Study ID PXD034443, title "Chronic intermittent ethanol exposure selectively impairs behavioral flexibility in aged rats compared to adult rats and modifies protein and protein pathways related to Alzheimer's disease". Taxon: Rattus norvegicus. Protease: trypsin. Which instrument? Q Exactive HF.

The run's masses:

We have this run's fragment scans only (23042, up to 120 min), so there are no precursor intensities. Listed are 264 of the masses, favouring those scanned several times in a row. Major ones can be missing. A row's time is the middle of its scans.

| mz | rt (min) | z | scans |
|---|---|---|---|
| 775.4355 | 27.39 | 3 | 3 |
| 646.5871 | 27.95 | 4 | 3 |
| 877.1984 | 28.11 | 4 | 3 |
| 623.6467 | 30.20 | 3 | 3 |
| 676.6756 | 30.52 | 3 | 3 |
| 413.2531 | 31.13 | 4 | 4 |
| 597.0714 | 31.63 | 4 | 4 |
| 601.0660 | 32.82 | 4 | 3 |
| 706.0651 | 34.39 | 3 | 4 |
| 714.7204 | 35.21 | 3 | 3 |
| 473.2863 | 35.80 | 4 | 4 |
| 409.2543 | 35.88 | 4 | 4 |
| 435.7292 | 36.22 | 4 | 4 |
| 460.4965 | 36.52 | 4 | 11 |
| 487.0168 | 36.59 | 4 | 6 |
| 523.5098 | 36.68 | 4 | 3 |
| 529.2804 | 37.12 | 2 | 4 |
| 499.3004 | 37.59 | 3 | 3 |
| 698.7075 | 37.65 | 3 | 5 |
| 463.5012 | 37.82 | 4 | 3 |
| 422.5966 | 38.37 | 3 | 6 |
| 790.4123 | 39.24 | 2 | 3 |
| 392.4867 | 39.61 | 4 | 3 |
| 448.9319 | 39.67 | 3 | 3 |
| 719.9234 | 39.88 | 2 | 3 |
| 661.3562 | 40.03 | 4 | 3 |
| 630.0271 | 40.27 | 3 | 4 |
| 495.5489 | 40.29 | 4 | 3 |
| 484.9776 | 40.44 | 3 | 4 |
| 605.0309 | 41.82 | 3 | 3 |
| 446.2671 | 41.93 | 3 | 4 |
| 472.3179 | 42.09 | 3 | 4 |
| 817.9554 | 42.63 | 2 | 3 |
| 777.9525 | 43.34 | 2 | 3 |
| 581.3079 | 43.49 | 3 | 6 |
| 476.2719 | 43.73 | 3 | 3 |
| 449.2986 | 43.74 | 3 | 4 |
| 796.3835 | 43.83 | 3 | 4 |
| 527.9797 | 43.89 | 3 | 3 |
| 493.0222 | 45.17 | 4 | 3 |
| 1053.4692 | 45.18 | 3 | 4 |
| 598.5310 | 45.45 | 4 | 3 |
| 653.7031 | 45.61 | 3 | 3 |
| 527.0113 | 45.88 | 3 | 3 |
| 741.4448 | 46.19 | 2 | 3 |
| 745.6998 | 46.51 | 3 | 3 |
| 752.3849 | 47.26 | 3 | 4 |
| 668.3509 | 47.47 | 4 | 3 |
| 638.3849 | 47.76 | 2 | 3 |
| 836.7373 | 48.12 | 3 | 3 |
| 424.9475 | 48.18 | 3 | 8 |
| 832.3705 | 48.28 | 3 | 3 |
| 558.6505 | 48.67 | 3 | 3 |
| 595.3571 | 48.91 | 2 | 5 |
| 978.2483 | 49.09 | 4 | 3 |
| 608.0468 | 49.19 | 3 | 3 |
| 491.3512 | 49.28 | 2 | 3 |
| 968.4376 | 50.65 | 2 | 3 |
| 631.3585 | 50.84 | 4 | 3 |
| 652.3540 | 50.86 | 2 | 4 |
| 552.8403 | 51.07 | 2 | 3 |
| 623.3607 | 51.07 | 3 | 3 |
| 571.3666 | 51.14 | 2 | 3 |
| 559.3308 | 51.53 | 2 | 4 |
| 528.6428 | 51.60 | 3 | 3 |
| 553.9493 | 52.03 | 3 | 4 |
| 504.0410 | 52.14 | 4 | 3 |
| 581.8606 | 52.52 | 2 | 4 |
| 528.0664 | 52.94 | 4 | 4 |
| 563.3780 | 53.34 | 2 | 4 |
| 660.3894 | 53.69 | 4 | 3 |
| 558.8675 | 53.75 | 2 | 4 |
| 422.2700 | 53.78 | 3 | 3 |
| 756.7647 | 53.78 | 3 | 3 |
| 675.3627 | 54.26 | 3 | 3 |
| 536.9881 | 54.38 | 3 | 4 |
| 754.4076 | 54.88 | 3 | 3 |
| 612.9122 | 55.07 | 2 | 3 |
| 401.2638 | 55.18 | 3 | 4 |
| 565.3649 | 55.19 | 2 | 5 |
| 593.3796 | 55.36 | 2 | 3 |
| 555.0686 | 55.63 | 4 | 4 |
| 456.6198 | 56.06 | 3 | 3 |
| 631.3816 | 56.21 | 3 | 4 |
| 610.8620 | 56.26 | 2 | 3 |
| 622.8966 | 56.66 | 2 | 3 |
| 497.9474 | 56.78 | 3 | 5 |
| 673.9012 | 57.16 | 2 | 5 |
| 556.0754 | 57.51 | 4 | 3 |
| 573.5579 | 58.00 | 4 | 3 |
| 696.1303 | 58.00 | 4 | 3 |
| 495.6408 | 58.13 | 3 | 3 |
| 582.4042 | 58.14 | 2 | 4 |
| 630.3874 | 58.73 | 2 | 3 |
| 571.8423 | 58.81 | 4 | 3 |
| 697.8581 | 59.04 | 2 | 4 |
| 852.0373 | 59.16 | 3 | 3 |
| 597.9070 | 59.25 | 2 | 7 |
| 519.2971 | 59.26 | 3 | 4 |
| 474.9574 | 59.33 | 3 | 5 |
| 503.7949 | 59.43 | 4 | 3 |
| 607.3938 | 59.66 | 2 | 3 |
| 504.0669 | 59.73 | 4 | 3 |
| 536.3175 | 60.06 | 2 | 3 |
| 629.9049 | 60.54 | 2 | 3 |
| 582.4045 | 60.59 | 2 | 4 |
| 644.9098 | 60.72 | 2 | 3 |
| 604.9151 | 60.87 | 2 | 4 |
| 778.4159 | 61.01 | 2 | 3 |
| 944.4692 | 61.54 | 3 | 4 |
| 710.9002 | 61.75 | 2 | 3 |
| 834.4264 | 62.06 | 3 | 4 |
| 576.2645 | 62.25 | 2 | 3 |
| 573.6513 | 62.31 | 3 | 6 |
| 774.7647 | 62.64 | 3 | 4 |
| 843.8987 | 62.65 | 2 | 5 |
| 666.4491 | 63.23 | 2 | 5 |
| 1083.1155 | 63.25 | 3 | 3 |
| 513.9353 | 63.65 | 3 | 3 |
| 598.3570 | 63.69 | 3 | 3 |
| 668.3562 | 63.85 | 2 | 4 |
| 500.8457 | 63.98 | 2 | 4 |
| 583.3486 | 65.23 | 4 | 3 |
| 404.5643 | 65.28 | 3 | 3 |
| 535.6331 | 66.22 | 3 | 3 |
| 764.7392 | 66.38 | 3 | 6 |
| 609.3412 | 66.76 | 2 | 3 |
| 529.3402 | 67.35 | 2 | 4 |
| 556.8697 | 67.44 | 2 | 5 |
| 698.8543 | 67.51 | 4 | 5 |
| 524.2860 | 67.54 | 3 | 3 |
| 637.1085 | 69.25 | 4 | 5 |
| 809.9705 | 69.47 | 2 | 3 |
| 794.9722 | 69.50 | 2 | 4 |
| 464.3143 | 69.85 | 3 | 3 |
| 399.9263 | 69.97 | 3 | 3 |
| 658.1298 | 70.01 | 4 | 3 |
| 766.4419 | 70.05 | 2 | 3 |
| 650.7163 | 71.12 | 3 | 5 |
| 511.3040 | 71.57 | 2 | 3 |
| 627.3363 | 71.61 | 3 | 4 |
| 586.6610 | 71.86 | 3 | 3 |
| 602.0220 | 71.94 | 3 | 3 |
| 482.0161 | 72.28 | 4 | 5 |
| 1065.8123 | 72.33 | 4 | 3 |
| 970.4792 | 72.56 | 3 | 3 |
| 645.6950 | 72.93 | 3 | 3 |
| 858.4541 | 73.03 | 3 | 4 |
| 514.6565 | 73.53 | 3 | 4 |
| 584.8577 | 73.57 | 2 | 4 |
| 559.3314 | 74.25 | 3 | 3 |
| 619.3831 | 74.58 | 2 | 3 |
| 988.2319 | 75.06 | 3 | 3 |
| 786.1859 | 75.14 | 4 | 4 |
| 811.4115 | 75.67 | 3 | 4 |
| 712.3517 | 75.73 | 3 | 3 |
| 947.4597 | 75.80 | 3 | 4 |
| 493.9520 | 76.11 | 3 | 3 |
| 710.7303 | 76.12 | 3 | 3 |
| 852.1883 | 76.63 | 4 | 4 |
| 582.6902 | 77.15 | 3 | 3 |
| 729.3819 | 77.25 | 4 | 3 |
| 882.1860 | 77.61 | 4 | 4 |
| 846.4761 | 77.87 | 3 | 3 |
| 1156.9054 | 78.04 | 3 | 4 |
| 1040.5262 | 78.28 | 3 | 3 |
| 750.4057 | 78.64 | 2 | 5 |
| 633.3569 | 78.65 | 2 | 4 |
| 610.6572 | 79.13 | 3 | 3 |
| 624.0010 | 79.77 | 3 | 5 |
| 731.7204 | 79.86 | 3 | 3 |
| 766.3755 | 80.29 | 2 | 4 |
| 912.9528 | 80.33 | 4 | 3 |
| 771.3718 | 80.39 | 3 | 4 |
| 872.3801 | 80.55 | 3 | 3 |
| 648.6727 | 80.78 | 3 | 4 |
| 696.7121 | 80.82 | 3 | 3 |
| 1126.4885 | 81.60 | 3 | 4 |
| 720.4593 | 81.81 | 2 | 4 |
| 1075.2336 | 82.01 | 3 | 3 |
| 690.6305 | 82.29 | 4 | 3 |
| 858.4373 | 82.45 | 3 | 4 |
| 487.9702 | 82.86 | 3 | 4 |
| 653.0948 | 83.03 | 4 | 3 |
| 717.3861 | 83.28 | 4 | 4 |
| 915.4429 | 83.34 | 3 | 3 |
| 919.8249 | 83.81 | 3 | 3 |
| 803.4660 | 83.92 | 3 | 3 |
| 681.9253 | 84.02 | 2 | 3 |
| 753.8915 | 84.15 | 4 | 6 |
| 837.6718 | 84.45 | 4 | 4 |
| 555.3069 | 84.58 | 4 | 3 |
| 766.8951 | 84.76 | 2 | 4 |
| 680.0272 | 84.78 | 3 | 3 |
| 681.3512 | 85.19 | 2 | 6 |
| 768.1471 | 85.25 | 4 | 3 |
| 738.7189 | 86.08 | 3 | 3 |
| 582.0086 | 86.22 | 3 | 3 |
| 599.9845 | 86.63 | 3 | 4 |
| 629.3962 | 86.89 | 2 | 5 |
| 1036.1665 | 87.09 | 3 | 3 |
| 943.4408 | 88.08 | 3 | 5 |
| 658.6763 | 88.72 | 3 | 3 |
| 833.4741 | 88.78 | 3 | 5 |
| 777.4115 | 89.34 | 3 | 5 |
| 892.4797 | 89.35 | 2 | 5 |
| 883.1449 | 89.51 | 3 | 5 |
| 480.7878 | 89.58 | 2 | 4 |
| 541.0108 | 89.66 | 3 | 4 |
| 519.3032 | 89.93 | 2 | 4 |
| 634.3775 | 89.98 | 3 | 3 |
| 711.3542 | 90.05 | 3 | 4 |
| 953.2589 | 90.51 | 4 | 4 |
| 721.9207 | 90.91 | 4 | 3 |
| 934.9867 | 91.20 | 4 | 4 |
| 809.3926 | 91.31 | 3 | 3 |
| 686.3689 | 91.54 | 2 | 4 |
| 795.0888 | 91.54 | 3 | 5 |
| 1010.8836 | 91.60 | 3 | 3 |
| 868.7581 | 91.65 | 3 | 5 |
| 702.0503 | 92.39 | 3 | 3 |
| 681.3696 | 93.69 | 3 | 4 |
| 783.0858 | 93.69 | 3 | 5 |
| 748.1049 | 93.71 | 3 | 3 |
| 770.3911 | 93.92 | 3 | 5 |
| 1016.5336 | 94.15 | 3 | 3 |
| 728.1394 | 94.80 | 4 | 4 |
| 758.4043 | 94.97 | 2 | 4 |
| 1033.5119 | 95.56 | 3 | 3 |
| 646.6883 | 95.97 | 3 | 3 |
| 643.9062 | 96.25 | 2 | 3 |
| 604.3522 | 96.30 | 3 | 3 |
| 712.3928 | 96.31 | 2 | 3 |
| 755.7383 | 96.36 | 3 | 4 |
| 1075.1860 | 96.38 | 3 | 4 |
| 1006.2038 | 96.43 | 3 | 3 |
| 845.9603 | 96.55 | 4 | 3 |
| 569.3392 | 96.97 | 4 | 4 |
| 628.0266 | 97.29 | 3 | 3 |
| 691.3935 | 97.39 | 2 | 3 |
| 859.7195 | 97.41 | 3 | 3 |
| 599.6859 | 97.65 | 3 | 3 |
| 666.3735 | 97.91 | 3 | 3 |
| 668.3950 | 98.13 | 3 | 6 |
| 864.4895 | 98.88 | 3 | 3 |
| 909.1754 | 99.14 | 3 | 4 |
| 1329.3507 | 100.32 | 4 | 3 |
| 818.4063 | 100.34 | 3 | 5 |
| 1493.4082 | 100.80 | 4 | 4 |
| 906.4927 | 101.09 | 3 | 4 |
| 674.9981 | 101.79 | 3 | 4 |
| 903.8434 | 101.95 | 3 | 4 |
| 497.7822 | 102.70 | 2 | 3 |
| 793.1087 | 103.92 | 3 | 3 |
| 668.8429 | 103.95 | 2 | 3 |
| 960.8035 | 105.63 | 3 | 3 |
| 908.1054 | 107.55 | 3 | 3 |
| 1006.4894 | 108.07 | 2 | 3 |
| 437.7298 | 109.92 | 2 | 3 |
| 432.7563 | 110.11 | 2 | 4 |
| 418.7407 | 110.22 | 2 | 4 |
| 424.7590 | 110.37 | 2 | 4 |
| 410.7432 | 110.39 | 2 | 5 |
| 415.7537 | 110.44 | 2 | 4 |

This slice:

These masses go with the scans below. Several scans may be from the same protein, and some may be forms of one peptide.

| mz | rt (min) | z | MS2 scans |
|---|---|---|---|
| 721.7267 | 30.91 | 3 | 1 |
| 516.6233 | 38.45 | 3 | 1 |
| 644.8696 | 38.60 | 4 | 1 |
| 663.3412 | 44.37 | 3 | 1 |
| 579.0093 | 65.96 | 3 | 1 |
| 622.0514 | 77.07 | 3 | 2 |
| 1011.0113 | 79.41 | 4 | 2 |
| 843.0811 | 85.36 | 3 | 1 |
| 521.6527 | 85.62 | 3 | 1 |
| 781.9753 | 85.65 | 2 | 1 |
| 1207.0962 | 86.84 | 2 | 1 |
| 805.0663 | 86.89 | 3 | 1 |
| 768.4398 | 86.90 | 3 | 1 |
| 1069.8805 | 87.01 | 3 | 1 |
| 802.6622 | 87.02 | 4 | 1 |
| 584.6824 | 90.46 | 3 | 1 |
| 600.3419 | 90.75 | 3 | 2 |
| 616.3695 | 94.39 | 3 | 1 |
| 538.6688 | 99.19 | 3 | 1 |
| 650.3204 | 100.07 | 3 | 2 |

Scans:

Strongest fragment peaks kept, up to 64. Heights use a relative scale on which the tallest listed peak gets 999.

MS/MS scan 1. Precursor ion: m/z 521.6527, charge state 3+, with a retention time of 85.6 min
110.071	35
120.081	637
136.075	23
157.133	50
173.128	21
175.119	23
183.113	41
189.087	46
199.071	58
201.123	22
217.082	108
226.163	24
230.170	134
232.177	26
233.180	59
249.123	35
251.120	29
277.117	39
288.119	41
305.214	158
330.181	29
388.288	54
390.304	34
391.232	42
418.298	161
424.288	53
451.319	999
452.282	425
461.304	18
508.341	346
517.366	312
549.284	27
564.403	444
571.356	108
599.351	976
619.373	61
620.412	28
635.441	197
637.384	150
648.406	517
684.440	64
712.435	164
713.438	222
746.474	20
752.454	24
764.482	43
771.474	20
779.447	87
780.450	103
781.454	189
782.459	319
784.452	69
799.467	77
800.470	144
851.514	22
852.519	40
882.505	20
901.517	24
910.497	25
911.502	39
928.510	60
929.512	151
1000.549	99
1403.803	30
Rank 1: (tmtpro)-FFISEALK(tmtpro)
Est. probability: 0.99
Ions assigned: 451.319 is y1; 226.163 is y1²⁺; 564.403 is y2; 635.441 is y3; 764.482 is y4; 851.514 is y5; 452.282 is b1; 599.351 is b2; 712.435 is b3; 799.467 is b4; 928.510 is b5; 746.474 is y4-H2O; 781.454 is b4-H2O; 910.497 is b5-H2O; 424.288 is a1; 571.356 is a2; 684.440 is a3; 771.474 is a4; 173.128 is internal-IS-CO; 183.113 is internal-IS-H2O; 189.087 is internal-SE-CO; 199.071 is internal-SE-H2O; 201.123 is internal-IS; 217.082 is internal-SE; 288.119 is internal-SEA; 120.081 is F immonium; 305.214 is cleaved tag
Apparently also in the isolation window: (tmtpro)-LVMMFEGK(tmtpro), charge 3, m/z 521.64; its peaks: 508.341 is y2; 517.366 is b2; 637.384 is y3; 648.406 is b3; 779.447 is b4; 784.452 is y4

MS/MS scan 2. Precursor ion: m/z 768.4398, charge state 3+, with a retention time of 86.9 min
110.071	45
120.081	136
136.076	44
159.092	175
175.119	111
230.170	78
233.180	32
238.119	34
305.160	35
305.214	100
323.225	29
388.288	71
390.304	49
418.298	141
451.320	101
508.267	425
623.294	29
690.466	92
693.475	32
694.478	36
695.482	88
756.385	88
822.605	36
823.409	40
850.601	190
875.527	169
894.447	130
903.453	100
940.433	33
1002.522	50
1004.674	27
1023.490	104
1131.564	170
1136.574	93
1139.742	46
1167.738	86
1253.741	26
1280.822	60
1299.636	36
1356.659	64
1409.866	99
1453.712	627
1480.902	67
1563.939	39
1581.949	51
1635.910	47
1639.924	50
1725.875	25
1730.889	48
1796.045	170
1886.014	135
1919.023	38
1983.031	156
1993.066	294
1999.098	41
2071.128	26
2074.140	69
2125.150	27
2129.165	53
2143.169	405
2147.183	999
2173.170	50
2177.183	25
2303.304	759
Rank 1: (tmtpro)-LK(tmtpro)PGYLEATVDWFR
Est. probability: 0.99
Ions assigned: 175.119 is y1; 508.267 is y3; 623.294 is y4; 823.409 is y6; 894.447 is y7; 1023.490 is y8; 1136.574 is y9; 1299.636 is y10; 1356.659 is y11; 1453.712 is y12; 1886.014 is y13; 418.298 is b1; 850.601 is b2; 1004.674 is b4; 1167.738 is b5; 1280.822 is b6; 1409.866 is b7; 1480.902 is b8; 1581.949 is b9; 1796.045 is b11; 305.160 is y2-NH3; 1563.939 is b9-H2O; 390.304 is a1; 822.605 is a2; 1139.742 is a5; 2303.304 is prec; 120.081 is F immonium; 136.076 is Y immonium; 159.092 is W immonium; 305.214 is cleaved tag

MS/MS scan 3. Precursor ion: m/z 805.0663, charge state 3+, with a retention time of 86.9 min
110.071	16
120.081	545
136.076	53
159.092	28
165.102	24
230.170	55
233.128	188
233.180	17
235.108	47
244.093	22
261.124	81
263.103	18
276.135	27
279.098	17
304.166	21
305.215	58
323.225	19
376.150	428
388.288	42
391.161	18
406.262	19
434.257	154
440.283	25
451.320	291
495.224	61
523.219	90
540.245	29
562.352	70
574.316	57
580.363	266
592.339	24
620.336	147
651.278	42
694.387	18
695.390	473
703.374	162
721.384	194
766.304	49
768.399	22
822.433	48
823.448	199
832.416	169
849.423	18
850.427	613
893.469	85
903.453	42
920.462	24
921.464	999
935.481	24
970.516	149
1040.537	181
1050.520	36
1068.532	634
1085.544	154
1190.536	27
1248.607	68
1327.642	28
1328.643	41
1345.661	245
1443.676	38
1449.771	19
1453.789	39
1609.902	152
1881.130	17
Rank 1: (tmtpro)-EWTEAFPYDFQDEK(tmtpro)
Est. probability: 0.99
Ions assigned: 451.320 is y1; 580.363 is y2; 695.390 is y3; 823.448 is y4; 970.516 is y5; 1085.544 is y6; 1248.607 is y7; 1345.661 is y8; 434.257 is b1; 620.336 is b2; 721.384 is b3; 850.427 is b4; 921.464 is b5; 1068.532 is b6; 1328.643 is b8; 1443.676 is b9; 562.352 is y2-H2O; 1327.642 is y8-H2O; 703.374 is b3-H2O; 832.416 is b4-H2O; 903.453 is b5-H2O; 1050.520 is b6-H2O; 406.262 is a1; 592.339 is a2; 822.433 is a4; 893.469 is a5; 1040.537 is a6; 233.128 is internal-PY-CO; 235.108 is internal-DF-CO; 244.093 is internal-QD; 261.124 is internal-PY; 263.103 is internal-DF; 276.135 is internal-FQ; 279.098 is internal-YD; 376.150 is internal-PYD; 391.161 is internal-DFQ; 523.219 is internal-FPYD; 651.278 is internal-PYDFQ; 766.304 is internal-PYDFQD; 120.081 is F immonium; 136.076 is Y immonium; 159.092 is W immonium; 305.215 is cleaved tag

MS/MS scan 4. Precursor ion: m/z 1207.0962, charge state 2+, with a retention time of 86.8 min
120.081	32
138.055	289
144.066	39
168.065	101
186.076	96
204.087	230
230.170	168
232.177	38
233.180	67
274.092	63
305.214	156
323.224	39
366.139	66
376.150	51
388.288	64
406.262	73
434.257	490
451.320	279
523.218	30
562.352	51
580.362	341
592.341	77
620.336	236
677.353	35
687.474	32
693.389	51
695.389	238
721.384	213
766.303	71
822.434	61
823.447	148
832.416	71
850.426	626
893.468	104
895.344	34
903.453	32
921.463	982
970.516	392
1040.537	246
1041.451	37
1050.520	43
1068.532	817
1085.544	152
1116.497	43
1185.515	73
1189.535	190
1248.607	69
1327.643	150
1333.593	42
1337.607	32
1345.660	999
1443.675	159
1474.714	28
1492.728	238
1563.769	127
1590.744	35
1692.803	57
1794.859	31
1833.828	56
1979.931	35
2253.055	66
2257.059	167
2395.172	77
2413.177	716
The same neutral mass as scan 3, at another charge and at about the same time. Recurring here: that scan's y1, y2, y3, y4, y5, y6, y7 and y8.
Rank 1: (tmtpro)-EWTEAFPYDFQDEK(tmtpro)
Est. probability: 0.99
Ions assigned: 451.320 is y1; 580.362 is y2; 695.389 is y3; 823.447 is y4; 970.516 is y5; 1085.544 is y6; 1248.607 is y7; 1345.660 is y8; 1492.728 is y9; 1563.769 is y10; 1692.803 is y11; 1979.931 is y13; 434.257 is b1; 620.336 is b2; 721.384 is b3; 850.426 is b4; 921.463 is b5; 1068.532 is b6; 1443.675 is b9; 1590.744 is b10; 1833.828 is b12; 562.352 is y2-H2O; 1327.643 is y8-H2O; 1474.714 is y9-H2O; 832.416 is b4-H2O; 903.453 is b5-H2O; 1050.520 is b6-H2O; 406.262 is a1; 592.341 is a2; 693.389 is a3; 822.434 is a4; 893.468 is a5; 1040.537 is a6; 2413.177 is prec; 376.150 is internal-PYD; 523.218 is internal-FPYD; 766.303 is internal-PYDFQD; 120.081 is F immonium; 305.214 is cleaved tag

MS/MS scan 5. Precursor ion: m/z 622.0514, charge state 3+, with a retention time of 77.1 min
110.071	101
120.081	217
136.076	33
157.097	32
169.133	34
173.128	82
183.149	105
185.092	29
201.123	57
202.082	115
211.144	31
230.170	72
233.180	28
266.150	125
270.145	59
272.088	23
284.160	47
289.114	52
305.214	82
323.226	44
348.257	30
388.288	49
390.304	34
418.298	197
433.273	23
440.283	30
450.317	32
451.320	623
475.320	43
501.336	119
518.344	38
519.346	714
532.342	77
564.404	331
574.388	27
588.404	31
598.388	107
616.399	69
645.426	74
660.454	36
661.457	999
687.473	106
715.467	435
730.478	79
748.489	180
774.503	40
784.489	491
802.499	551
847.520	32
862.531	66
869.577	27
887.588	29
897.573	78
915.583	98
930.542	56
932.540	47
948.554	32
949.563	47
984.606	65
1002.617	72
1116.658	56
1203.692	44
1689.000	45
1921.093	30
Rank 1: (tmtpro)-LTPVSLSNSPLK(tmtpro)
Est. probability: 0.99
Ions assigned: 451.320 is y1; 564.404 is y2; 661.457 is y3; 748.489 is y4; 862.531 is y5; 949.563 is y6; 418.298 is b1; 519.346 is b2; 616.399 is b3; 715.467 is b4; 802.499 is b5; 915.583 is b6; 1002.617 is b7; 1116.658 is b8; 1203.692 is b9; 730.478 is y4-H2O; 932.540 is y6-NH3; 501.336 is b2-H2O; 598.388 is b3-H2O; 784.489 is b5-H2O; 897.573 is b6-H2O; 984.606 is b7-H2O; 390.304 is a1; 588.404 is a3; 687.473 is a4; 774.503 is a5; 887.588 is a6; 157.097 is internal-SP-CO; 173.128 is internal-SL-CO; 183.149 is internal-PL-CO; 185.092 is internal-SP; 201.123 is internal-SL; 202.082 is internal-SN; 211.144 is internal-PL; 266.150 is internal-PVS-H2O; 284.160 is internal-PVS; 289.114 is internal-SNS; 305.214 is cleaved tag

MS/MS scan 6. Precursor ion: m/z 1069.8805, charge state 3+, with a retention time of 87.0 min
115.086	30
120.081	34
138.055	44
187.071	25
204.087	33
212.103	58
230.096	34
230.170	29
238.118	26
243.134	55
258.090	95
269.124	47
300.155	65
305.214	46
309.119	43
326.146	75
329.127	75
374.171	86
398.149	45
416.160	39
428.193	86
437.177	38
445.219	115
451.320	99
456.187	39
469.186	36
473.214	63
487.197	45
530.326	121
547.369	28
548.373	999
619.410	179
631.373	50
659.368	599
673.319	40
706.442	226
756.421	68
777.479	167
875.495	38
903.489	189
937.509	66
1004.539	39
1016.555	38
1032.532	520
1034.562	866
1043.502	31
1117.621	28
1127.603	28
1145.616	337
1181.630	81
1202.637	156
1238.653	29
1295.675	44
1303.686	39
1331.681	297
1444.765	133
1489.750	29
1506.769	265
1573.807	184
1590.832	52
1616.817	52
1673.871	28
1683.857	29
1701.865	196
Rank 1: (tmtpro)-PQEPFELGELEQPNGGFPC(cam)ASAPK(tmtpro)
Est. probability: 0.99
Ions assigned: 451.320 is y1; 548.373 is y2; 619.410 is y3; 706.442 is y4; 777.479 is y5; 937.509 is y6; 1034.562 is y7; 1181.630 is y8; 1238.653 is y9; 1295.675 is y10; 1506.769 is y12; 530.326 is b2; 659.368 is b3; 756.421 is b4; 903.489 is b5; 1032.532 is b6; 1145.616 is b7; 1202.637 is b8; 1331.681 is b9; 1444.765 is b10; 1573.807 is b11; 1701.865 is b12; 1016.555 is y7-H2O; 1489.750 is y12-NH3; 1616.817 is y13-H2O; 1127.603 is b7-H2O; 1683.857 is b12-H2O; 631.373 is a3; 875.495 is a5; 1004.539 is a6; 1117.621 is a7; 1303.686 is a9; 1673.871 is a12; 187.071 is internal-GE; 212.103 is internal-PN; 230.096 is internal-PC(cam)-CO; 243.134 is internal-EL; 258.090 is internal-PC(cam); 269.124 is internal-PNG; 300.155 is internal-ELG; 326.146 is internal-PNGG; 329.127 is internal-PC(cam)A; 374.171 is internal-EPF; 416.160 is internal-PC(cam)AS; 473.214 is internal-PNGGF; 487.197 is internal-PC(cam)ASA; 673.319 is internal-PFELGE; 120.081 is F immonium; 305.214 is cleaved tag

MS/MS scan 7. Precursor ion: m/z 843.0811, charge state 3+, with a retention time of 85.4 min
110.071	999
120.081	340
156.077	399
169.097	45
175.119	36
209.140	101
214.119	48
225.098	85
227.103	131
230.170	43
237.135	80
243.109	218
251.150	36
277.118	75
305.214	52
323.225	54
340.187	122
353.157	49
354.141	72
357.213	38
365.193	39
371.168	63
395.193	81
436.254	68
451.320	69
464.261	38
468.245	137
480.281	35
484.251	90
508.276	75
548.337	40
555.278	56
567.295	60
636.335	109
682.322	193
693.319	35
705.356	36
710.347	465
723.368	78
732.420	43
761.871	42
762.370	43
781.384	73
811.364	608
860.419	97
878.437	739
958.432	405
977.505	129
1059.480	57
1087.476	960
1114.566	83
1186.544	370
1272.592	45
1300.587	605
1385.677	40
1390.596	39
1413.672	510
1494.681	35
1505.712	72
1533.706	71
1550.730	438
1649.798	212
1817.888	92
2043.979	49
Rank 1: (tmtpro)-MMDEFEVNIHVPAPELQSH
Est. probability: 0.99
Ions assigned: 156.077 is y1; 243.109 is y2; 371.168 is y3; 484.251 is y4; 710.347 is y6; 781.384 is y7; 878.437 is y8; 977.505 is y9; 1114.566 is y10; 436.254 is b1; 567.295 is b2; 682.322 is b3; 811.364 is b4; 958.432 is b5; 1087.476 is b6; 1186.544 is b7; 1300.587 is b8; 1413.672 is b9; 1550.730 is b10; 1649.798 is b11; 1817.888 is b13; 2043.979 is b15; 225.098 is y2-H2O; 353.157 is y3-H2O; 354.141 is y3-NH3; 693.319 is y6-NH3; 860.419 is y8-H2O; 1533.706 is b10-NH3; 1059.480 is a6; 1272.592 is a8; 1385.677 is a9; 169.097 is internal-PA; 209.140 is internal-HV-CO; 214.119 is internal-VN; 227.103 is internal-PE; 237.135 is internal-HV; 251.150 is internal-IH; 277.118 is internal-EF; 340.187 is internal-PEL; 365.193 is internal-NIH; 395.193 is internal-PAPE; 464.261 is internal-VNIH; 468.245 is internal-PELQ; 508.276 is internal-PAPEL; 555.278 is internal-PELQS; 636.335 is internal-PAPELQ; 110.071 is H immonium; 120.081 is F immonium; 305.214 is cleaved tag

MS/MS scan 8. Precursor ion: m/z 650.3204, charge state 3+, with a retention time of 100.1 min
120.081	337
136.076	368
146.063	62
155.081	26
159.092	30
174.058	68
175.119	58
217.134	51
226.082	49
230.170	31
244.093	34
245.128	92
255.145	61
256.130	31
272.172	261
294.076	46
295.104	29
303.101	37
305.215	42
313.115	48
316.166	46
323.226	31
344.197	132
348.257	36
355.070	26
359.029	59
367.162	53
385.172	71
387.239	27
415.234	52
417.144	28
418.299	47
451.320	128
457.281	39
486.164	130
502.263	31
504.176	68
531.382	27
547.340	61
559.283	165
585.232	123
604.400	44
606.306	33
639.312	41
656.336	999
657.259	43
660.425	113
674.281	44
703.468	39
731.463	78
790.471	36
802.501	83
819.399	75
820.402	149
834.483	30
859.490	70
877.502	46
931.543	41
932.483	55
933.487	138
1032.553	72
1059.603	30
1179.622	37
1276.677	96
Rank 1: (ac)-MENSVAPFVLYPGTEPR
Est. probability: 0.99
Ions assigned: 175.119 is y1; 272.172 is y2; 502.263 is y4; 559.283 is y5; 656.336 is y6; 819.399 is y7; 932.483 is y8; 174.058 is b1; 303.101 is b2; 417.144 is b3; 504.176 is b4; 674.281 is b6; 255.145 is y2-NH3; 639.312 is y6-NH3; 486.164 is b4-H2O; 585.232 is b5-H2O; 657.259 is b6-NH3; 146.063 is a1; 155.081 is internal-PG; 217.134 is internal-PF-CO; 226.082 is internal-EN-H2O; 244.093 is internal-EN; 245.128 is internal-PF; 256.130 is internal-PGT; 316.166 is internal-APF; 344.197 is internal-PFV; 385.172 is internal-PGTE; 415.234 is internal-VAPF; 457.281 is internal-PFVL; 120.081 is F immonium; 136.076 is Y immonium

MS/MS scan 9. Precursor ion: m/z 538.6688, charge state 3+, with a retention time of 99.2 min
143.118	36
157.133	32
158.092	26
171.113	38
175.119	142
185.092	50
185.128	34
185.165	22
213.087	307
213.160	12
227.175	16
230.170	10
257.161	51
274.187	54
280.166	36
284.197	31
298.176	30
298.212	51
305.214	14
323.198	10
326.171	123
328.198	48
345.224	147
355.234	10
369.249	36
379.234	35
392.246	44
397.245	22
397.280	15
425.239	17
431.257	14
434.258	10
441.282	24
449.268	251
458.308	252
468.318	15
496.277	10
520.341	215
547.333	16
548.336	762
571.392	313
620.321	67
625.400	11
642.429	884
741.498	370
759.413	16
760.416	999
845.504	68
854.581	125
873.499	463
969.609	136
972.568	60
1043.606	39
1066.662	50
Rank 1: (tmtpro)-SGVPDLVALLAVR
Est. probability: 0.99
Ions assigned: 175.119 is y1; 274.187 is y2; 345.224 is y3; 458.308 is y4; 571.392 is y5; 642.429 is y6; 741.498 is y7; 854.581 is y8; 969.609 is y9; 1066.662 is y10; 392.246 is b1; 449.268 is b2; 548.336 is b3; 760.416 is b5; 873.499 is b6; 972.568 is b7; 1043.606 is b8; 158.092 is y1-NH3; 257.161 is y2-NH3; 328.198 is y3-NH3; 441.282 is y4-NH3; 625.400 is y6-NH3; 431.257 is b2-H2O; 520.341 is a3; 845.504 is a6; 143.118 is internal-VA-CO; 157.133 is internal-AL-CO; 171.113 is internal-VA; 185.092 is internal-PD-CO; 185.128 is internal-AL; 185.165 is internal-LV-CO; 213.087 is internal-PD; 213.160 is internal-LV; 227.175 is internal-LL; 284.197 is internal-LVA; 298.212 is internal-ALL; 326.171 is internal-PDL; 369.249 is internal-ALLA; 397.280 is internal-LVAL; 425.239 is internal-VPDL; 496.277 is internal-PDLVA; 305.214 is cleaved tag

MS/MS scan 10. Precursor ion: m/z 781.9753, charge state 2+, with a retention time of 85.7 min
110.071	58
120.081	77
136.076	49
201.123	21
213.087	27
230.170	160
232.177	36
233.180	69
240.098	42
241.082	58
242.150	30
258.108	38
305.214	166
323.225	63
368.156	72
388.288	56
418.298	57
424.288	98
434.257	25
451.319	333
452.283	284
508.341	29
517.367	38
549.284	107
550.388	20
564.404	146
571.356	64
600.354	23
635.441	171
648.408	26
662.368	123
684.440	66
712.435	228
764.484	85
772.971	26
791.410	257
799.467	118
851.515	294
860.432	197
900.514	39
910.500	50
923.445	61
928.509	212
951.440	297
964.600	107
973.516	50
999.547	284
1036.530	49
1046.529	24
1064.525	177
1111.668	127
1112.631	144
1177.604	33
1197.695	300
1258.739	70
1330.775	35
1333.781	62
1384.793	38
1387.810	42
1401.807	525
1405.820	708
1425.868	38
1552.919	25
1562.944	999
Same neutral mass as scan 1, in a different charge state and at about the same time. Shared peaks include that scan's b3, b4, b5, y1, y2, y3, y4 and y5.
Rank 1: (tmtpro)-FFISEALK(tmtpro)
Est. probability: 0.99
Ions assigned: 451.319 is y1; 564.404 is y2; 635.441 is y3; 764.484 is y4; 851.515 is y5; 964.600 is y6; 1111.668 is y7; 452.283 is b1; 712.435 is b3; 799.467 is b4; 928.509 is b5; 999.547 is b6; 1112.631 is b7; 910.500 is b5-H2O; 424.288 is a1; 571.356 is a2; 684.440 is a3; 900.514 is a5; 772.971 is prec-H2O²⁺; 1562.944 is prec; 120.081 is F immonium; 305.214 is cleaved tag

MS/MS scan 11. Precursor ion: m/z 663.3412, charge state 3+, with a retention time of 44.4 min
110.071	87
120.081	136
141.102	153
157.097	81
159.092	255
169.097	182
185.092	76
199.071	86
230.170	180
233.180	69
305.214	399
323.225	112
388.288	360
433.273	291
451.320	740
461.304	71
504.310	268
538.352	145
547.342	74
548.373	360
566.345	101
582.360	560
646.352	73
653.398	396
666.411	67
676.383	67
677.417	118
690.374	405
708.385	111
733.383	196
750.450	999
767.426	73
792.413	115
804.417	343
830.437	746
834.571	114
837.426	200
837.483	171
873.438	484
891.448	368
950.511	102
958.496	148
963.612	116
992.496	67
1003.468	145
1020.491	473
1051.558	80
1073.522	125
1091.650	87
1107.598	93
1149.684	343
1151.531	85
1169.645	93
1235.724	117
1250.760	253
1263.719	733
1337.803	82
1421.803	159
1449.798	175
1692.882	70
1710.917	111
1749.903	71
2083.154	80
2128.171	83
Rank 1: (tmtpro)-QAADNSEMSPAMK(tmtpro)
Est. probability: 0.99
Ions assigned: 451.320 is y1; 582.360 is y2; 653.398 is y3; 750.450 is y4; 837.483 is y5; 433.273 is b1; 504.310 is b2; 690.374 is b4; 804.417 is b5; 891.448 is b6; 1020.491 is b7; 1151.531 is b8; 950.511 is y6-H2O; 873.438 is b6-H2O; 1003.468 is b7-NH3; 992.496 is a7; 141.102 is internal-PA-CO; 157.097 is internal-SP-CO; 169.097 is internal-PA; 185.092 is internal-SP; 305.214 is cleaved tag

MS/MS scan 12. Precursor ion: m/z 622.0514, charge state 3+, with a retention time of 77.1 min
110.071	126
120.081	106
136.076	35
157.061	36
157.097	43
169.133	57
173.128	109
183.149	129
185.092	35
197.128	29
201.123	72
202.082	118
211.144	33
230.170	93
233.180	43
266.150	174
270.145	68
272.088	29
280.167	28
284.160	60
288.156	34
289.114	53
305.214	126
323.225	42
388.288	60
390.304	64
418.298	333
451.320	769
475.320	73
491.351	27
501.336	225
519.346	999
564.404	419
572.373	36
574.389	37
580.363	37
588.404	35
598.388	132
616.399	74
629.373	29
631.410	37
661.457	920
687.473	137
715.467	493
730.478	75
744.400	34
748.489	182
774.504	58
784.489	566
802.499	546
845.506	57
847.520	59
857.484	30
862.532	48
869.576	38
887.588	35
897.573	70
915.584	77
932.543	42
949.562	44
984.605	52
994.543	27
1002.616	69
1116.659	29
Same precursor as scan 5 and at about the same time. The peaks in common include scan 5's b7, b8, y1, y2, y3, y4, y5 and y6.
Rank 1: (tmtpro)-LTPVSLSNSPLK(tmtpro)
Est. probability: 0.99
Ions assigned: 451.320 is y1; 564.404 is y2; 661.457 is y3; 748.489 is y4; 862.532 is y5; 949.562 is y6; 418.298 is b1; 519.346 is b2; 616.399 is b3; 715.467 is b4; 802.499 is b5; 915.584 is b6; 1002.616 is b7; 1116.659 is b8; 730.478 is y4-H2O; 845.506 is y5-NH3; 932.543 is y6-NH3; 501.336 is b2-H2O; 598.388 is b3-H2O; 784.489 is b5-H2O; 897.573 is b6-H2O; 984.605 is b7-H2O; 390.304 is a1; 491.351 is a2; 588.404 is a3; 687.473 is a4; 774.504 is a5; 887.588 is a6; 157.097 is internal-SP-CO; 169.133 is internal-PV-CO; 173.128 is internal-SL-CO; 183.149 is internal-PL-CO; 185.092 is internal-SP; 197.128 is internal-PV; 201.123 is internal-SL; 202.082 is internal-SN; 211.144 is internal-PL; 266.150 is internal-PVS-H2O; 270.145 is internal-SLS-H2O; 284.160 is internal-PVS; 288.156 is internal-SLS; 289.114 is internal-SNS; 305.214 is cleaved tag

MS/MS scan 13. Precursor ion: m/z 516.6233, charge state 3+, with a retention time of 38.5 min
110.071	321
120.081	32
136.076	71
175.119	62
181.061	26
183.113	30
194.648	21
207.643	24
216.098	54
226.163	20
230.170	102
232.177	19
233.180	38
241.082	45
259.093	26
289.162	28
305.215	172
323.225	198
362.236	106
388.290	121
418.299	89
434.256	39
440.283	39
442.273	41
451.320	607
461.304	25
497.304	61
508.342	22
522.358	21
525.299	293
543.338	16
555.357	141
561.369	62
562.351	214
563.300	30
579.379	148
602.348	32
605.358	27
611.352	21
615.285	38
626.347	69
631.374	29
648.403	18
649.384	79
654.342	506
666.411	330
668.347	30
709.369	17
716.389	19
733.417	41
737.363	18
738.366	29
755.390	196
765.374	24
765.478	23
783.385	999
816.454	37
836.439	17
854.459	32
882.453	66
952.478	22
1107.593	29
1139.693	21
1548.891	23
Rank 1: (tmtpro)-GYEEVSQK(tmtpro)
Est. probability: 0.99
Ions assigned: 451.320 is y1; 226.163 is y1²⁺; 579.379 is y2; 666.411 is y3; 765.478 is y4; 362.236 is b1; 525.299 is b2; 654.342 is b3; 783.385 is b4; 882.453 is b5; 561.369 is y2-H2O; 562.351 is y2-NH3; 648.403 is y3-H2O; 649.384 is y3-NH3; 765.374 is b4-H2O; 497.304 is a2; 626.347 is a3; 755.390 is a4; 854.459 is a5; 216.098 is internal-SQ; 241.082 is internal-EE-H2O; 259.093 is internal-EE; 136.076 is Y immonium; 305.215 is cleaved tag

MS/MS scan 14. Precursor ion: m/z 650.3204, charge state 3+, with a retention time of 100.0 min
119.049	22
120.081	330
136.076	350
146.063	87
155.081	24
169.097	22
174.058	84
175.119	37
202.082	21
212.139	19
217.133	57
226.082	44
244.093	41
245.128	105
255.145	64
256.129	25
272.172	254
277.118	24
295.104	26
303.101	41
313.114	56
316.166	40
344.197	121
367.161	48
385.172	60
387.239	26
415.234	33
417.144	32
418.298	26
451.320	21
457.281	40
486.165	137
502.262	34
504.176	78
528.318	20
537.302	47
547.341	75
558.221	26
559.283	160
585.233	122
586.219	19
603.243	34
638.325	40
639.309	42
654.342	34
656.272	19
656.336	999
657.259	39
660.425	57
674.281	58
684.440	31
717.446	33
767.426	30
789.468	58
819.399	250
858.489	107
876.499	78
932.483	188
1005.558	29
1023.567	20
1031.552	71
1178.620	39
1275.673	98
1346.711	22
Same precursor as scan 8 and at about the same time. The peaks in common include that scan's b6, y1, y2, y4, y5, y6, y7 and y8.
Rank 1: (ac)-MENSVAPFVLYPGTEPR
Est. probability: 0.99
Ions assigned: 175.119 is y1; 272.172 is y2; 502.262 is y4; 559.283 is y5; 656.336 is y6; 819.399 is y7; 932.483 is y8; 1031.552 is y9; 1178.620 is y10; 1275.673 is y11; 1346.711 is y12; 174.058 is b1; 303.101 is b2; 417.144 is b3; 504.176 is b4; 603.243 is b5; 674.281 is b6; 255.145 is y2-NH3; 638.325 is y6-H2O; 639.309 is y6-NH3; 486.165 is b4-H2O; 585.233 is b5-H2O; 586.219 is b5-NH3; 656.272 is b6-H2O; 657.259 is b6-NH3; 146.063 is a1; 155.081 is internal-PG; 169.097 is internal-AP; 202.082 is internal-NS; 217.133 is internal-PF-CO; 226.082 is internal-EN-H2O; 244.093 is internal-EN; 245.128 is internal-PF; 256.129 is internal-PGT; 316.166 is internal-APF; 344.197 is internal-PFV; 385.172 is internal-PGTE; 415.234 is internal-VAPF; 457.281 is internal-PFVL; 120.081 is F immonium; 136.076 is Y immonium

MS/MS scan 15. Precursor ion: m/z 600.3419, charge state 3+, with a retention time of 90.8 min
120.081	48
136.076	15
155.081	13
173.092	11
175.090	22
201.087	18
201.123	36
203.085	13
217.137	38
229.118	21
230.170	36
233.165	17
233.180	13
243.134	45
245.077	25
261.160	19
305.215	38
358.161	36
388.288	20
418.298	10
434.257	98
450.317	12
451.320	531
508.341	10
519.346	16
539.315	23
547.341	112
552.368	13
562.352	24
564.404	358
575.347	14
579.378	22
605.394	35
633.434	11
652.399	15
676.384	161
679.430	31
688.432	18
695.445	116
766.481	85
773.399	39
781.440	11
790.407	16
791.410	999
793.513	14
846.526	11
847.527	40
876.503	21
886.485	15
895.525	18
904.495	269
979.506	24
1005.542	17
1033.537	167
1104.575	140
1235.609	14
Rank 1: (tmtpro)-ELEDLEAMIK(tmtpro)
Est. probability: 0.99
Ions assigned: 451.320 is y1; 564.404 is y2; 695.445 is y3; 766.481 is y4; 895.525 is y5; 434.257 is b1; 547.341 is b2; 676.384 is b3; 791.410 is b4; 904.495 is b5; 1033.537 is b6; 1104.575 is b7; 1235.609 is b8; 773.399 is b4-H2O; 886.485 is b5-H2O; 519.346 is a2; 876.503 is a5; 1005.542 is a6; 173.092 is internal-EA-CO; 175.090 is internal-AM-CO; 201.087 is internal-EA; 201.123 is internal-DL-CO; 203.085 is internal-AM; 229.118 is internal-DL; 243.134 is internal-LE; 245.077 is internal-ED; 358.161 is internal-LED; 305.215 is cleaved tag

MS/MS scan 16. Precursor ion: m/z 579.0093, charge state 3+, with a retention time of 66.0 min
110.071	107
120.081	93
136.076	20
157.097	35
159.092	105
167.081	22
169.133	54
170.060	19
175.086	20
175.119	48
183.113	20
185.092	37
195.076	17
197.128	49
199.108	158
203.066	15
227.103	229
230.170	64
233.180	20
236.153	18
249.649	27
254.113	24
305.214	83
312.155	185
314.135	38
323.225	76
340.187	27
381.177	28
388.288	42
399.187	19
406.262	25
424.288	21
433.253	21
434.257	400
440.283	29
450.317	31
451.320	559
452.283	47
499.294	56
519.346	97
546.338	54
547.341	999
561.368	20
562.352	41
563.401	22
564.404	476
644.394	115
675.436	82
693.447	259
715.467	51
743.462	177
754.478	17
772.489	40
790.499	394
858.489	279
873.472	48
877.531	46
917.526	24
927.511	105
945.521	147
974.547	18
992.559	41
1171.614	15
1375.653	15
Rank 1: (tmtpro)-EIPVDSPELK(tmtpro)
Est. probability: 0.99
Ions assigned: 451.320 is y1; 564.404 is y2; 693.447 is y3; 790.499 is y4; 877.531 is y5; 992.559 is y6; 434.257 is b1; 547.341 is b2; 644.394 is b3; 743.462 is b4; 858.489 is b5; 945.521 is b6; 1171.614 is b8; 675.436 is y3-H2O; 772.489 is y4-H2O; 974.547 is y6-H2O; 927.511 is b6-H2O; 406.262 is a1; 519.346 is a2; 715.467 is a4; 917.526 is a6; 157.097 is internal-SP-CO; 167.081 is internal-SP-H2O; 169.133 is internal-PV-CO; 185.092 is internal-SP; 197.128 is internal-PV; 199.108 is internal-PE-CO; 203.066 is internal-DS; 227.103 is internal-PE; 312.155 is internal-PVD; 314.135 is internal-SPE; 340.187 is internal-PEL; 399.187 is internal-PVDS; 305.214 is cleaved tag

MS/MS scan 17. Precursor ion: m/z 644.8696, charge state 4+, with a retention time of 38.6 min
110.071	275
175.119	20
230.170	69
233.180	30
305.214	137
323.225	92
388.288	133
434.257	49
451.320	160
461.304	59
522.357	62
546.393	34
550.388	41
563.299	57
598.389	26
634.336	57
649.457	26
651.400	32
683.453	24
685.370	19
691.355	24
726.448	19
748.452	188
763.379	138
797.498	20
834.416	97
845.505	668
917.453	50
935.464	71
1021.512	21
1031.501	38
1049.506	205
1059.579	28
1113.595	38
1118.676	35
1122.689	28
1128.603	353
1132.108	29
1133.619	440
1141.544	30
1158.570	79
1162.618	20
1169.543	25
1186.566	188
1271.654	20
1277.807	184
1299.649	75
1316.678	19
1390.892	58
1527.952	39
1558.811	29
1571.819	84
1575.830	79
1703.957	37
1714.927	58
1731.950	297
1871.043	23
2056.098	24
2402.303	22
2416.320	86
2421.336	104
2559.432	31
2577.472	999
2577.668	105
Rank 1: (tmtpro)-EEAEATNHLK(tmtpro)PPEAK(tmtpro)
Est. probability: 0.99
Ions assigned: 451.320 is y1; 522.357 is y2; 651.400 is y3; 748.452 is y4; 845.505 is y5; 1277.807 is y6; 1390.892 is y7; 1527.952 is y8; 434.257 is b1; 563.299 is b2; 634.336 is b3; 763.379 is b4; 834.416 is b5; 935.464 is b6; 1049.506 is b7; 1186.566 is b8; 1299.649 is b9; 1731.950 is b10; 917.453 is b6-H2O; 1031.501 is b7-H2O; 1169.543 is b8-NH3; 1714.927 is b10-NH3; 1021.512 is a7; 1158.570 is a8; 1271.654 is a9; 1703.957 is a10; 546.393 is internal-LK(tmtpro); 683.453 is internal-HLK(tmtpro); 797.498 is internal-NHLK(tmtpro); 110.071 is H immonium; 305.214 is cleaved tag

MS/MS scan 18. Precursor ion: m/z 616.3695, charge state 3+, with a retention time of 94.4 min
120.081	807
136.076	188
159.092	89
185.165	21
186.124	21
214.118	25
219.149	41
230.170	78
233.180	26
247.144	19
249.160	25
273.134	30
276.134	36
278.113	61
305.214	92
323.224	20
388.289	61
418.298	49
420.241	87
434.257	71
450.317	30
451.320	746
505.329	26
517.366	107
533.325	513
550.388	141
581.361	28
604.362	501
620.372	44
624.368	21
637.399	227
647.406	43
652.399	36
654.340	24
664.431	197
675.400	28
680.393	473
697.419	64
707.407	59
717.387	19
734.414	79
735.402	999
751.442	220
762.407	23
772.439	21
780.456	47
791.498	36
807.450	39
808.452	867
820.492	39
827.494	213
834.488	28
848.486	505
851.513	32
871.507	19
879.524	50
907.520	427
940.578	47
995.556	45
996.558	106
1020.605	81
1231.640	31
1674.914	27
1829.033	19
Rank 1: (tmtpro)-DLFQVIYNVK(tmtpro)
Est. probability: 0.99
Ions assigned: 451.320 is y1; 550.388 is y2; 664.431 is y3; 827.494 is y4; 940.578 is y5; 420.241 is b1; 533.325 is b2; 680.393 is b3; 808.452 is b4; 907.520 is b5; 1020.605 is b6; 647.406 is y3-NH3; 505.329 is a2; 652.399 is a3; 780.456 is a4; 879.524 is a5; 186.124 is internal-NV-CO; 214.118 is internal-NV; 276.134 is internal-FQ; 278.113 is internal-YN; 120.081 is F immonium; 136.076 is Y immonium; 305.214 is cleaved tag
Apparently also in the isolation window: (tmtpro)-EVAMIFVNWK(tmtpro), charge 3, m/z 615.69; its peaks: 604.362 is b3; 637.399 is y2; 735.402 is b4; 751.442 is y3; 848.486 is b5; 995.556 is b6

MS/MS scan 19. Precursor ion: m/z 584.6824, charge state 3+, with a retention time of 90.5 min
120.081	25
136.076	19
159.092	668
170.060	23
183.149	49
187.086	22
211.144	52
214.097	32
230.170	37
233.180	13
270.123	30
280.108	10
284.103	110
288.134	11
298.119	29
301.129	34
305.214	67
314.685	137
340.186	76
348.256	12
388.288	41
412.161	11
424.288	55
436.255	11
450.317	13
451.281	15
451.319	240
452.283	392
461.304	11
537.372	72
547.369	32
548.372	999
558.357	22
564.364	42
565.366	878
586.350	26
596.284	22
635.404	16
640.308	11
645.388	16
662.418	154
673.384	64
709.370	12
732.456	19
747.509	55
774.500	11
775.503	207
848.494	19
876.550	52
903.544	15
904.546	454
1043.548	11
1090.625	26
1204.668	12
Rank 1: (tmtpro)-FIPLEWNPK(tmtpro)
Est. probability: 0.99
Ions assigned: 451.319 is y1; 548.372 is y2; 848.494 is y4; 452.283 is b1; 565.366 is b2; 662.418 is b3; 775.503 is b4; 904.546 is b5; 1090.625 is b6; 1204.668 is b7; 645.388 is y3-NH3; 424.288 is a1; 537.372 is a2; 747.509 is a4; 876.550 is a5; 183.149 is internal-IP-CO; 211.144 is internal-IP; 301.129 is internal-WN; 340.186 is internal-PLE; 640.308 is internal-PLEWN; 120.081 is F immonium; 159.092 is W immonium; 305.214 is cleaved tag

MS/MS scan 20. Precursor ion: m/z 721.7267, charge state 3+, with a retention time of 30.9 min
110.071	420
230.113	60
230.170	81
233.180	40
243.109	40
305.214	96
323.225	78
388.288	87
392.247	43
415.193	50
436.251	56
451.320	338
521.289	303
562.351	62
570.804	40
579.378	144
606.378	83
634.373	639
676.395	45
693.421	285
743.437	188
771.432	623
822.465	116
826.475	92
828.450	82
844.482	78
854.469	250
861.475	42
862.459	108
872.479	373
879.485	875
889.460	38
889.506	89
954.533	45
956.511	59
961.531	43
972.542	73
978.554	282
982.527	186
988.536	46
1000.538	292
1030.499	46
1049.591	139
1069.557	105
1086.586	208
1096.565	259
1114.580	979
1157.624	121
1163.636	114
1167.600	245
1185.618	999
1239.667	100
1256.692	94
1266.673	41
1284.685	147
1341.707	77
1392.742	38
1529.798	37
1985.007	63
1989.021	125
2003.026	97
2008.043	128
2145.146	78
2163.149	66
Rank 1: (tmtpro)-SELHTQNAVGENQK(tmtpro)
Est. probability: 0.99
Ions assigned: 451.320 is y1; 579.378 is y2; 693.421 is y3; 822.465 is y4; 879.485 is y5; 978.554 is y6; 1049.591 is y7; 1163.636 is y8; 1392.742 is y10; 1529.798 is y11; 392.247 is b1; 521.289 is b2; 634.373 is b3; 771.432 is b4; 872.479 is b5; 1000.538 is b6; 1114.580 is b7; 1185.618 is b8; 1284.685 is b9; 1341.707 is b10; 562.351 is y2-NH3; 676.395 is y3-NH3; 861.475 is y5-H2O; 862.459 is y5-NH3; 961.531 is y6-NH3; 854.469 is b5-H2O; 982.527 is b6-H2O; 1096.565 is b7-H2O; 1167.600 is b8-H2O; 1266.673 is b9-H2O; 606.378 is a3; 743.437 is a4; 844.482 is a5; 972.542 is a6; 1086.586 is a7; 1157.624 is a8; 1256.692 is a9; 230.113 is internal-TQ; 243.109 is internal-QN; 415.193 is internal-TQNA; 110.071 is H immonium; 305.214 is cleaved tag

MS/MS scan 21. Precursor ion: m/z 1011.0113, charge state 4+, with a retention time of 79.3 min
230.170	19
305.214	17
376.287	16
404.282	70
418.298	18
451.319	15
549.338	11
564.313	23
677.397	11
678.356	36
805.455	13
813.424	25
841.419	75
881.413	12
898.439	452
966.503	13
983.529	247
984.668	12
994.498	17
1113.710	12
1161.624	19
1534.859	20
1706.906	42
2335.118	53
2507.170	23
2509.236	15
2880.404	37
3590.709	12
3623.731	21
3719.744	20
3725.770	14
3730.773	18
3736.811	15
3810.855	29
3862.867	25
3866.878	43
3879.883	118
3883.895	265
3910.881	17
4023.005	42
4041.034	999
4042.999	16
Rank 1: (tmtpro)-LMQQLQDLEEC(cam)REELDGDEYEETK(tmtpro)K(tmtpro)
Est. probability: 0.90
Ions assigned: 451.319 is y1; 984.668 is y3; 1113.710 is y4; 1534.859 is y7; 1706.906 is y9; 2509.236 is y15; 2880.404 is y18; 3623.731 is y24; 418.298 is b1; 549.338 is b2; 677.397 is b3; 805.455 is b4; 1161.624 is b7; 2335.118 is b16; 2507.170 is b18; 3590.709 is b24; 4041.034 is prec; 305.214 is cleaved tag

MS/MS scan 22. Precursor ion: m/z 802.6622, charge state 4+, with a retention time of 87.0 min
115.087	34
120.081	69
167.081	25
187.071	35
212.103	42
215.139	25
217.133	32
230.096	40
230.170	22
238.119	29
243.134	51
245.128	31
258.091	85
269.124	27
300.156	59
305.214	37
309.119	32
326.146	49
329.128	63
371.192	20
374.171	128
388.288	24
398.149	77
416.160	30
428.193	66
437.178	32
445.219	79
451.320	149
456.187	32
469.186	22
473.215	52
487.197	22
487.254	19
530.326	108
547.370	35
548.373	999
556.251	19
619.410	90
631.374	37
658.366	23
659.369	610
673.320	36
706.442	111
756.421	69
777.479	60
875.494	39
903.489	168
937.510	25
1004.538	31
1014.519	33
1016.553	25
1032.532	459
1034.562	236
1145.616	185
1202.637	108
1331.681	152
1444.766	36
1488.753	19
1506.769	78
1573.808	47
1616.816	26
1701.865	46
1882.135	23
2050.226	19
The same neutral mass as scan 6, at another charge and at about the same time. Shared peaks include scan 6's y1, y2, y3, y4, y5, y6, y7 and y12.
Rank 1: (tmtpro)-PQEPFELGELEQPNGGFPC(cam)ASAPK(tmtpro)
Est. probability: 0.99
Ions assigned: 451.320 is y1; 548.373 is y2; 619.410 is y3; 706.442 is y4; 777.479 is y5; 937.510 is y6; 1034.562 is y7; 1506.769 is y12; 530.326 is b2; 659.369 is b3; 756.421 is b4; 903.489 is b5; 1032.532 is b6; 1145.616 is b7; 1202.637 is b8; 1331.681 is b9; 1444.766 is b10; 1573.808 is b11; 1701.865 is b12; 1016.553 is y7-H2O; 1488.753 is y12-H2O; 1616.816 is y13-H2O; 1014.519 is b6-H2O; 631.374 is a3; 875.494 is a5; 1004.538 is a6; 187.071 is internal-GE; 212.103 is internal-PN; 215.139 is internal-EL-CO; 217.133 is internal-PF-CO; 230.096 is internal-PC(cam)-CO; 243.134 is internal-EL; 245.128 is internal-PF; 258.091 is internal-PC(cam); 269.124 is internal-PNG; 300.156 is internal-ELG; 326.146 is internal-PNGG; 329.128 is internal-PC(cam)A; 371.192 is internal-LEQ; 374.171 is internal-EPF; 416.160 is internal-PC(cam)AS; 473.215 is internal-PNGGF; 487.197 is internal-PC(cam)ASA; 487.254 is internal-PFEL; 673.320 is internal-PFELGE; 120.081 is F immonium; 305.214 is cleaved tag

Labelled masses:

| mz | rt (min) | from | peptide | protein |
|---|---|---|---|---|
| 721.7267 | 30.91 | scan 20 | (tmtpro)-SELHTQNAVGENQK(tmtpro) | Cntnap4 |
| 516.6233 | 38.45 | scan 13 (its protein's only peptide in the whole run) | (tmtpro)-GYEEVSQK(tmtpro) | Otulin (rests on one peptide) |
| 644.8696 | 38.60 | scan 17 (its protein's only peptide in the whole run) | (tmtpro)-EEAEATNHLK(tmtpro)PPEAK(tmtpro) | Ashwin (Q5RJT0) (rests on one peptide) |
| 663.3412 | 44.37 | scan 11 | (tmtpro)-QAADNSEMSPAMK(tmtpro) | Atrx |
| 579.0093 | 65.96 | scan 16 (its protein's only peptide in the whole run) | (tmtpro)-EIPVDSPELK(tmtpro) | Map1 (rests on one peptide) |
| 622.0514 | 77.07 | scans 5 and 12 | (tmtpro)-LTPVSLSNSPLK(tmtpro) | Atrx |
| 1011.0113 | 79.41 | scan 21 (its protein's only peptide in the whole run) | (tmtpro)-LMQQLQDLEEC(cam)REELDGDEYEETK(tmtpro)K(tmtpro) | Lzic (rests on one peptide) |
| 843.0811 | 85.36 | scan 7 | (tmtpro)-MMDEFEVNIHVPAPELQSH | Hdlbp |
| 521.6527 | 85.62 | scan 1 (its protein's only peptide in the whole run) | (tmtpro)-FFISEALK(tmtpro) | Ggh (rests on one peptide) |
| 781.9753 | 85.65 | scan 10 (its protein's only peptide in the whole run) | (tmtpro)-FFISEALK(tmtpro) | Ggh (rests on one peptide) |
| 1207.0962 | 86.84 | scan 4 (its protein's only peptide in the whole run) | (tmtpro)-EWTEAFPYDFQDEK(tmtpro) | Rasgef1a (rests on one peptide) |
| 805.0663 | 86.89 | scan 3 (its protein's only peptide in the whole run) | (tmtpro)-EWTEAFPYDFQDEK(tmtpro) | Rasgef1a (rests on one peptide) |
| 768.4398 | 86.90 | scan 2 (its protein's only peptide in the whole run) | (tmtpro)-LK(tmtpro)PGYLEATVDWFR | Ppa1 (rests on one peptide) |
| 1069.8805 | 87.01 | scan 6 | (tmtpro)-PQEPFELGELEQPNGGFPC(cam)ASAPK(tmtpro) | Sh3gl1 |
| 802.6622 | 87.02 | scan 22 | (tmtpro)-PQEPFELGELEQPNGGFPC(cam)ASAPK(tmtpro) | Sh3gl1 |
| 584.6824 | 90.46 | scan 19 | (tmtpro)-FIPLEWNPK(tmtpro) | Cntnap4 |
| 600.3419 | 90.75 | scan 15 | (tmtpro)-ELEDLEAMIK(tmtpro) | Prpf40a |
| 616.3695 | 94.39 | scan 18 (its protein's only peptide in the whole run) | (tmtpro)-DLFQVIYNVK(tmtpro) | Dab2 (rests on one peptide) |
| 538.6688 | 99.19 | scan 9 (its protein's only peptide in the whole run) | (tmtpro)-SGVPDLVALLAVR | Pnma8b (rests on one peptide) |
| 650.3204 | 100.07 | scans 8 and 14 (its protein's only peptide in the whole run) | (ac)-MENSVAPFVLYPGTEPR | Kbtbd11 (rests on one peptide) |

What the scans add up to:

- Scans 5, 11 and 12: 2 peptides of Transcriptional regulator ATRX (Atrx, A0A8I6GFB1). These scans cover residues 375-387 and 582-593 of its 2471 residues.
- Scans 19 and 20: 2 peptides of Contactin associated protein 4 (Predicted) (Cntnap4, A6IZC7). These scans cover residues 159-167 and 1293-1306 of its 1310 residues.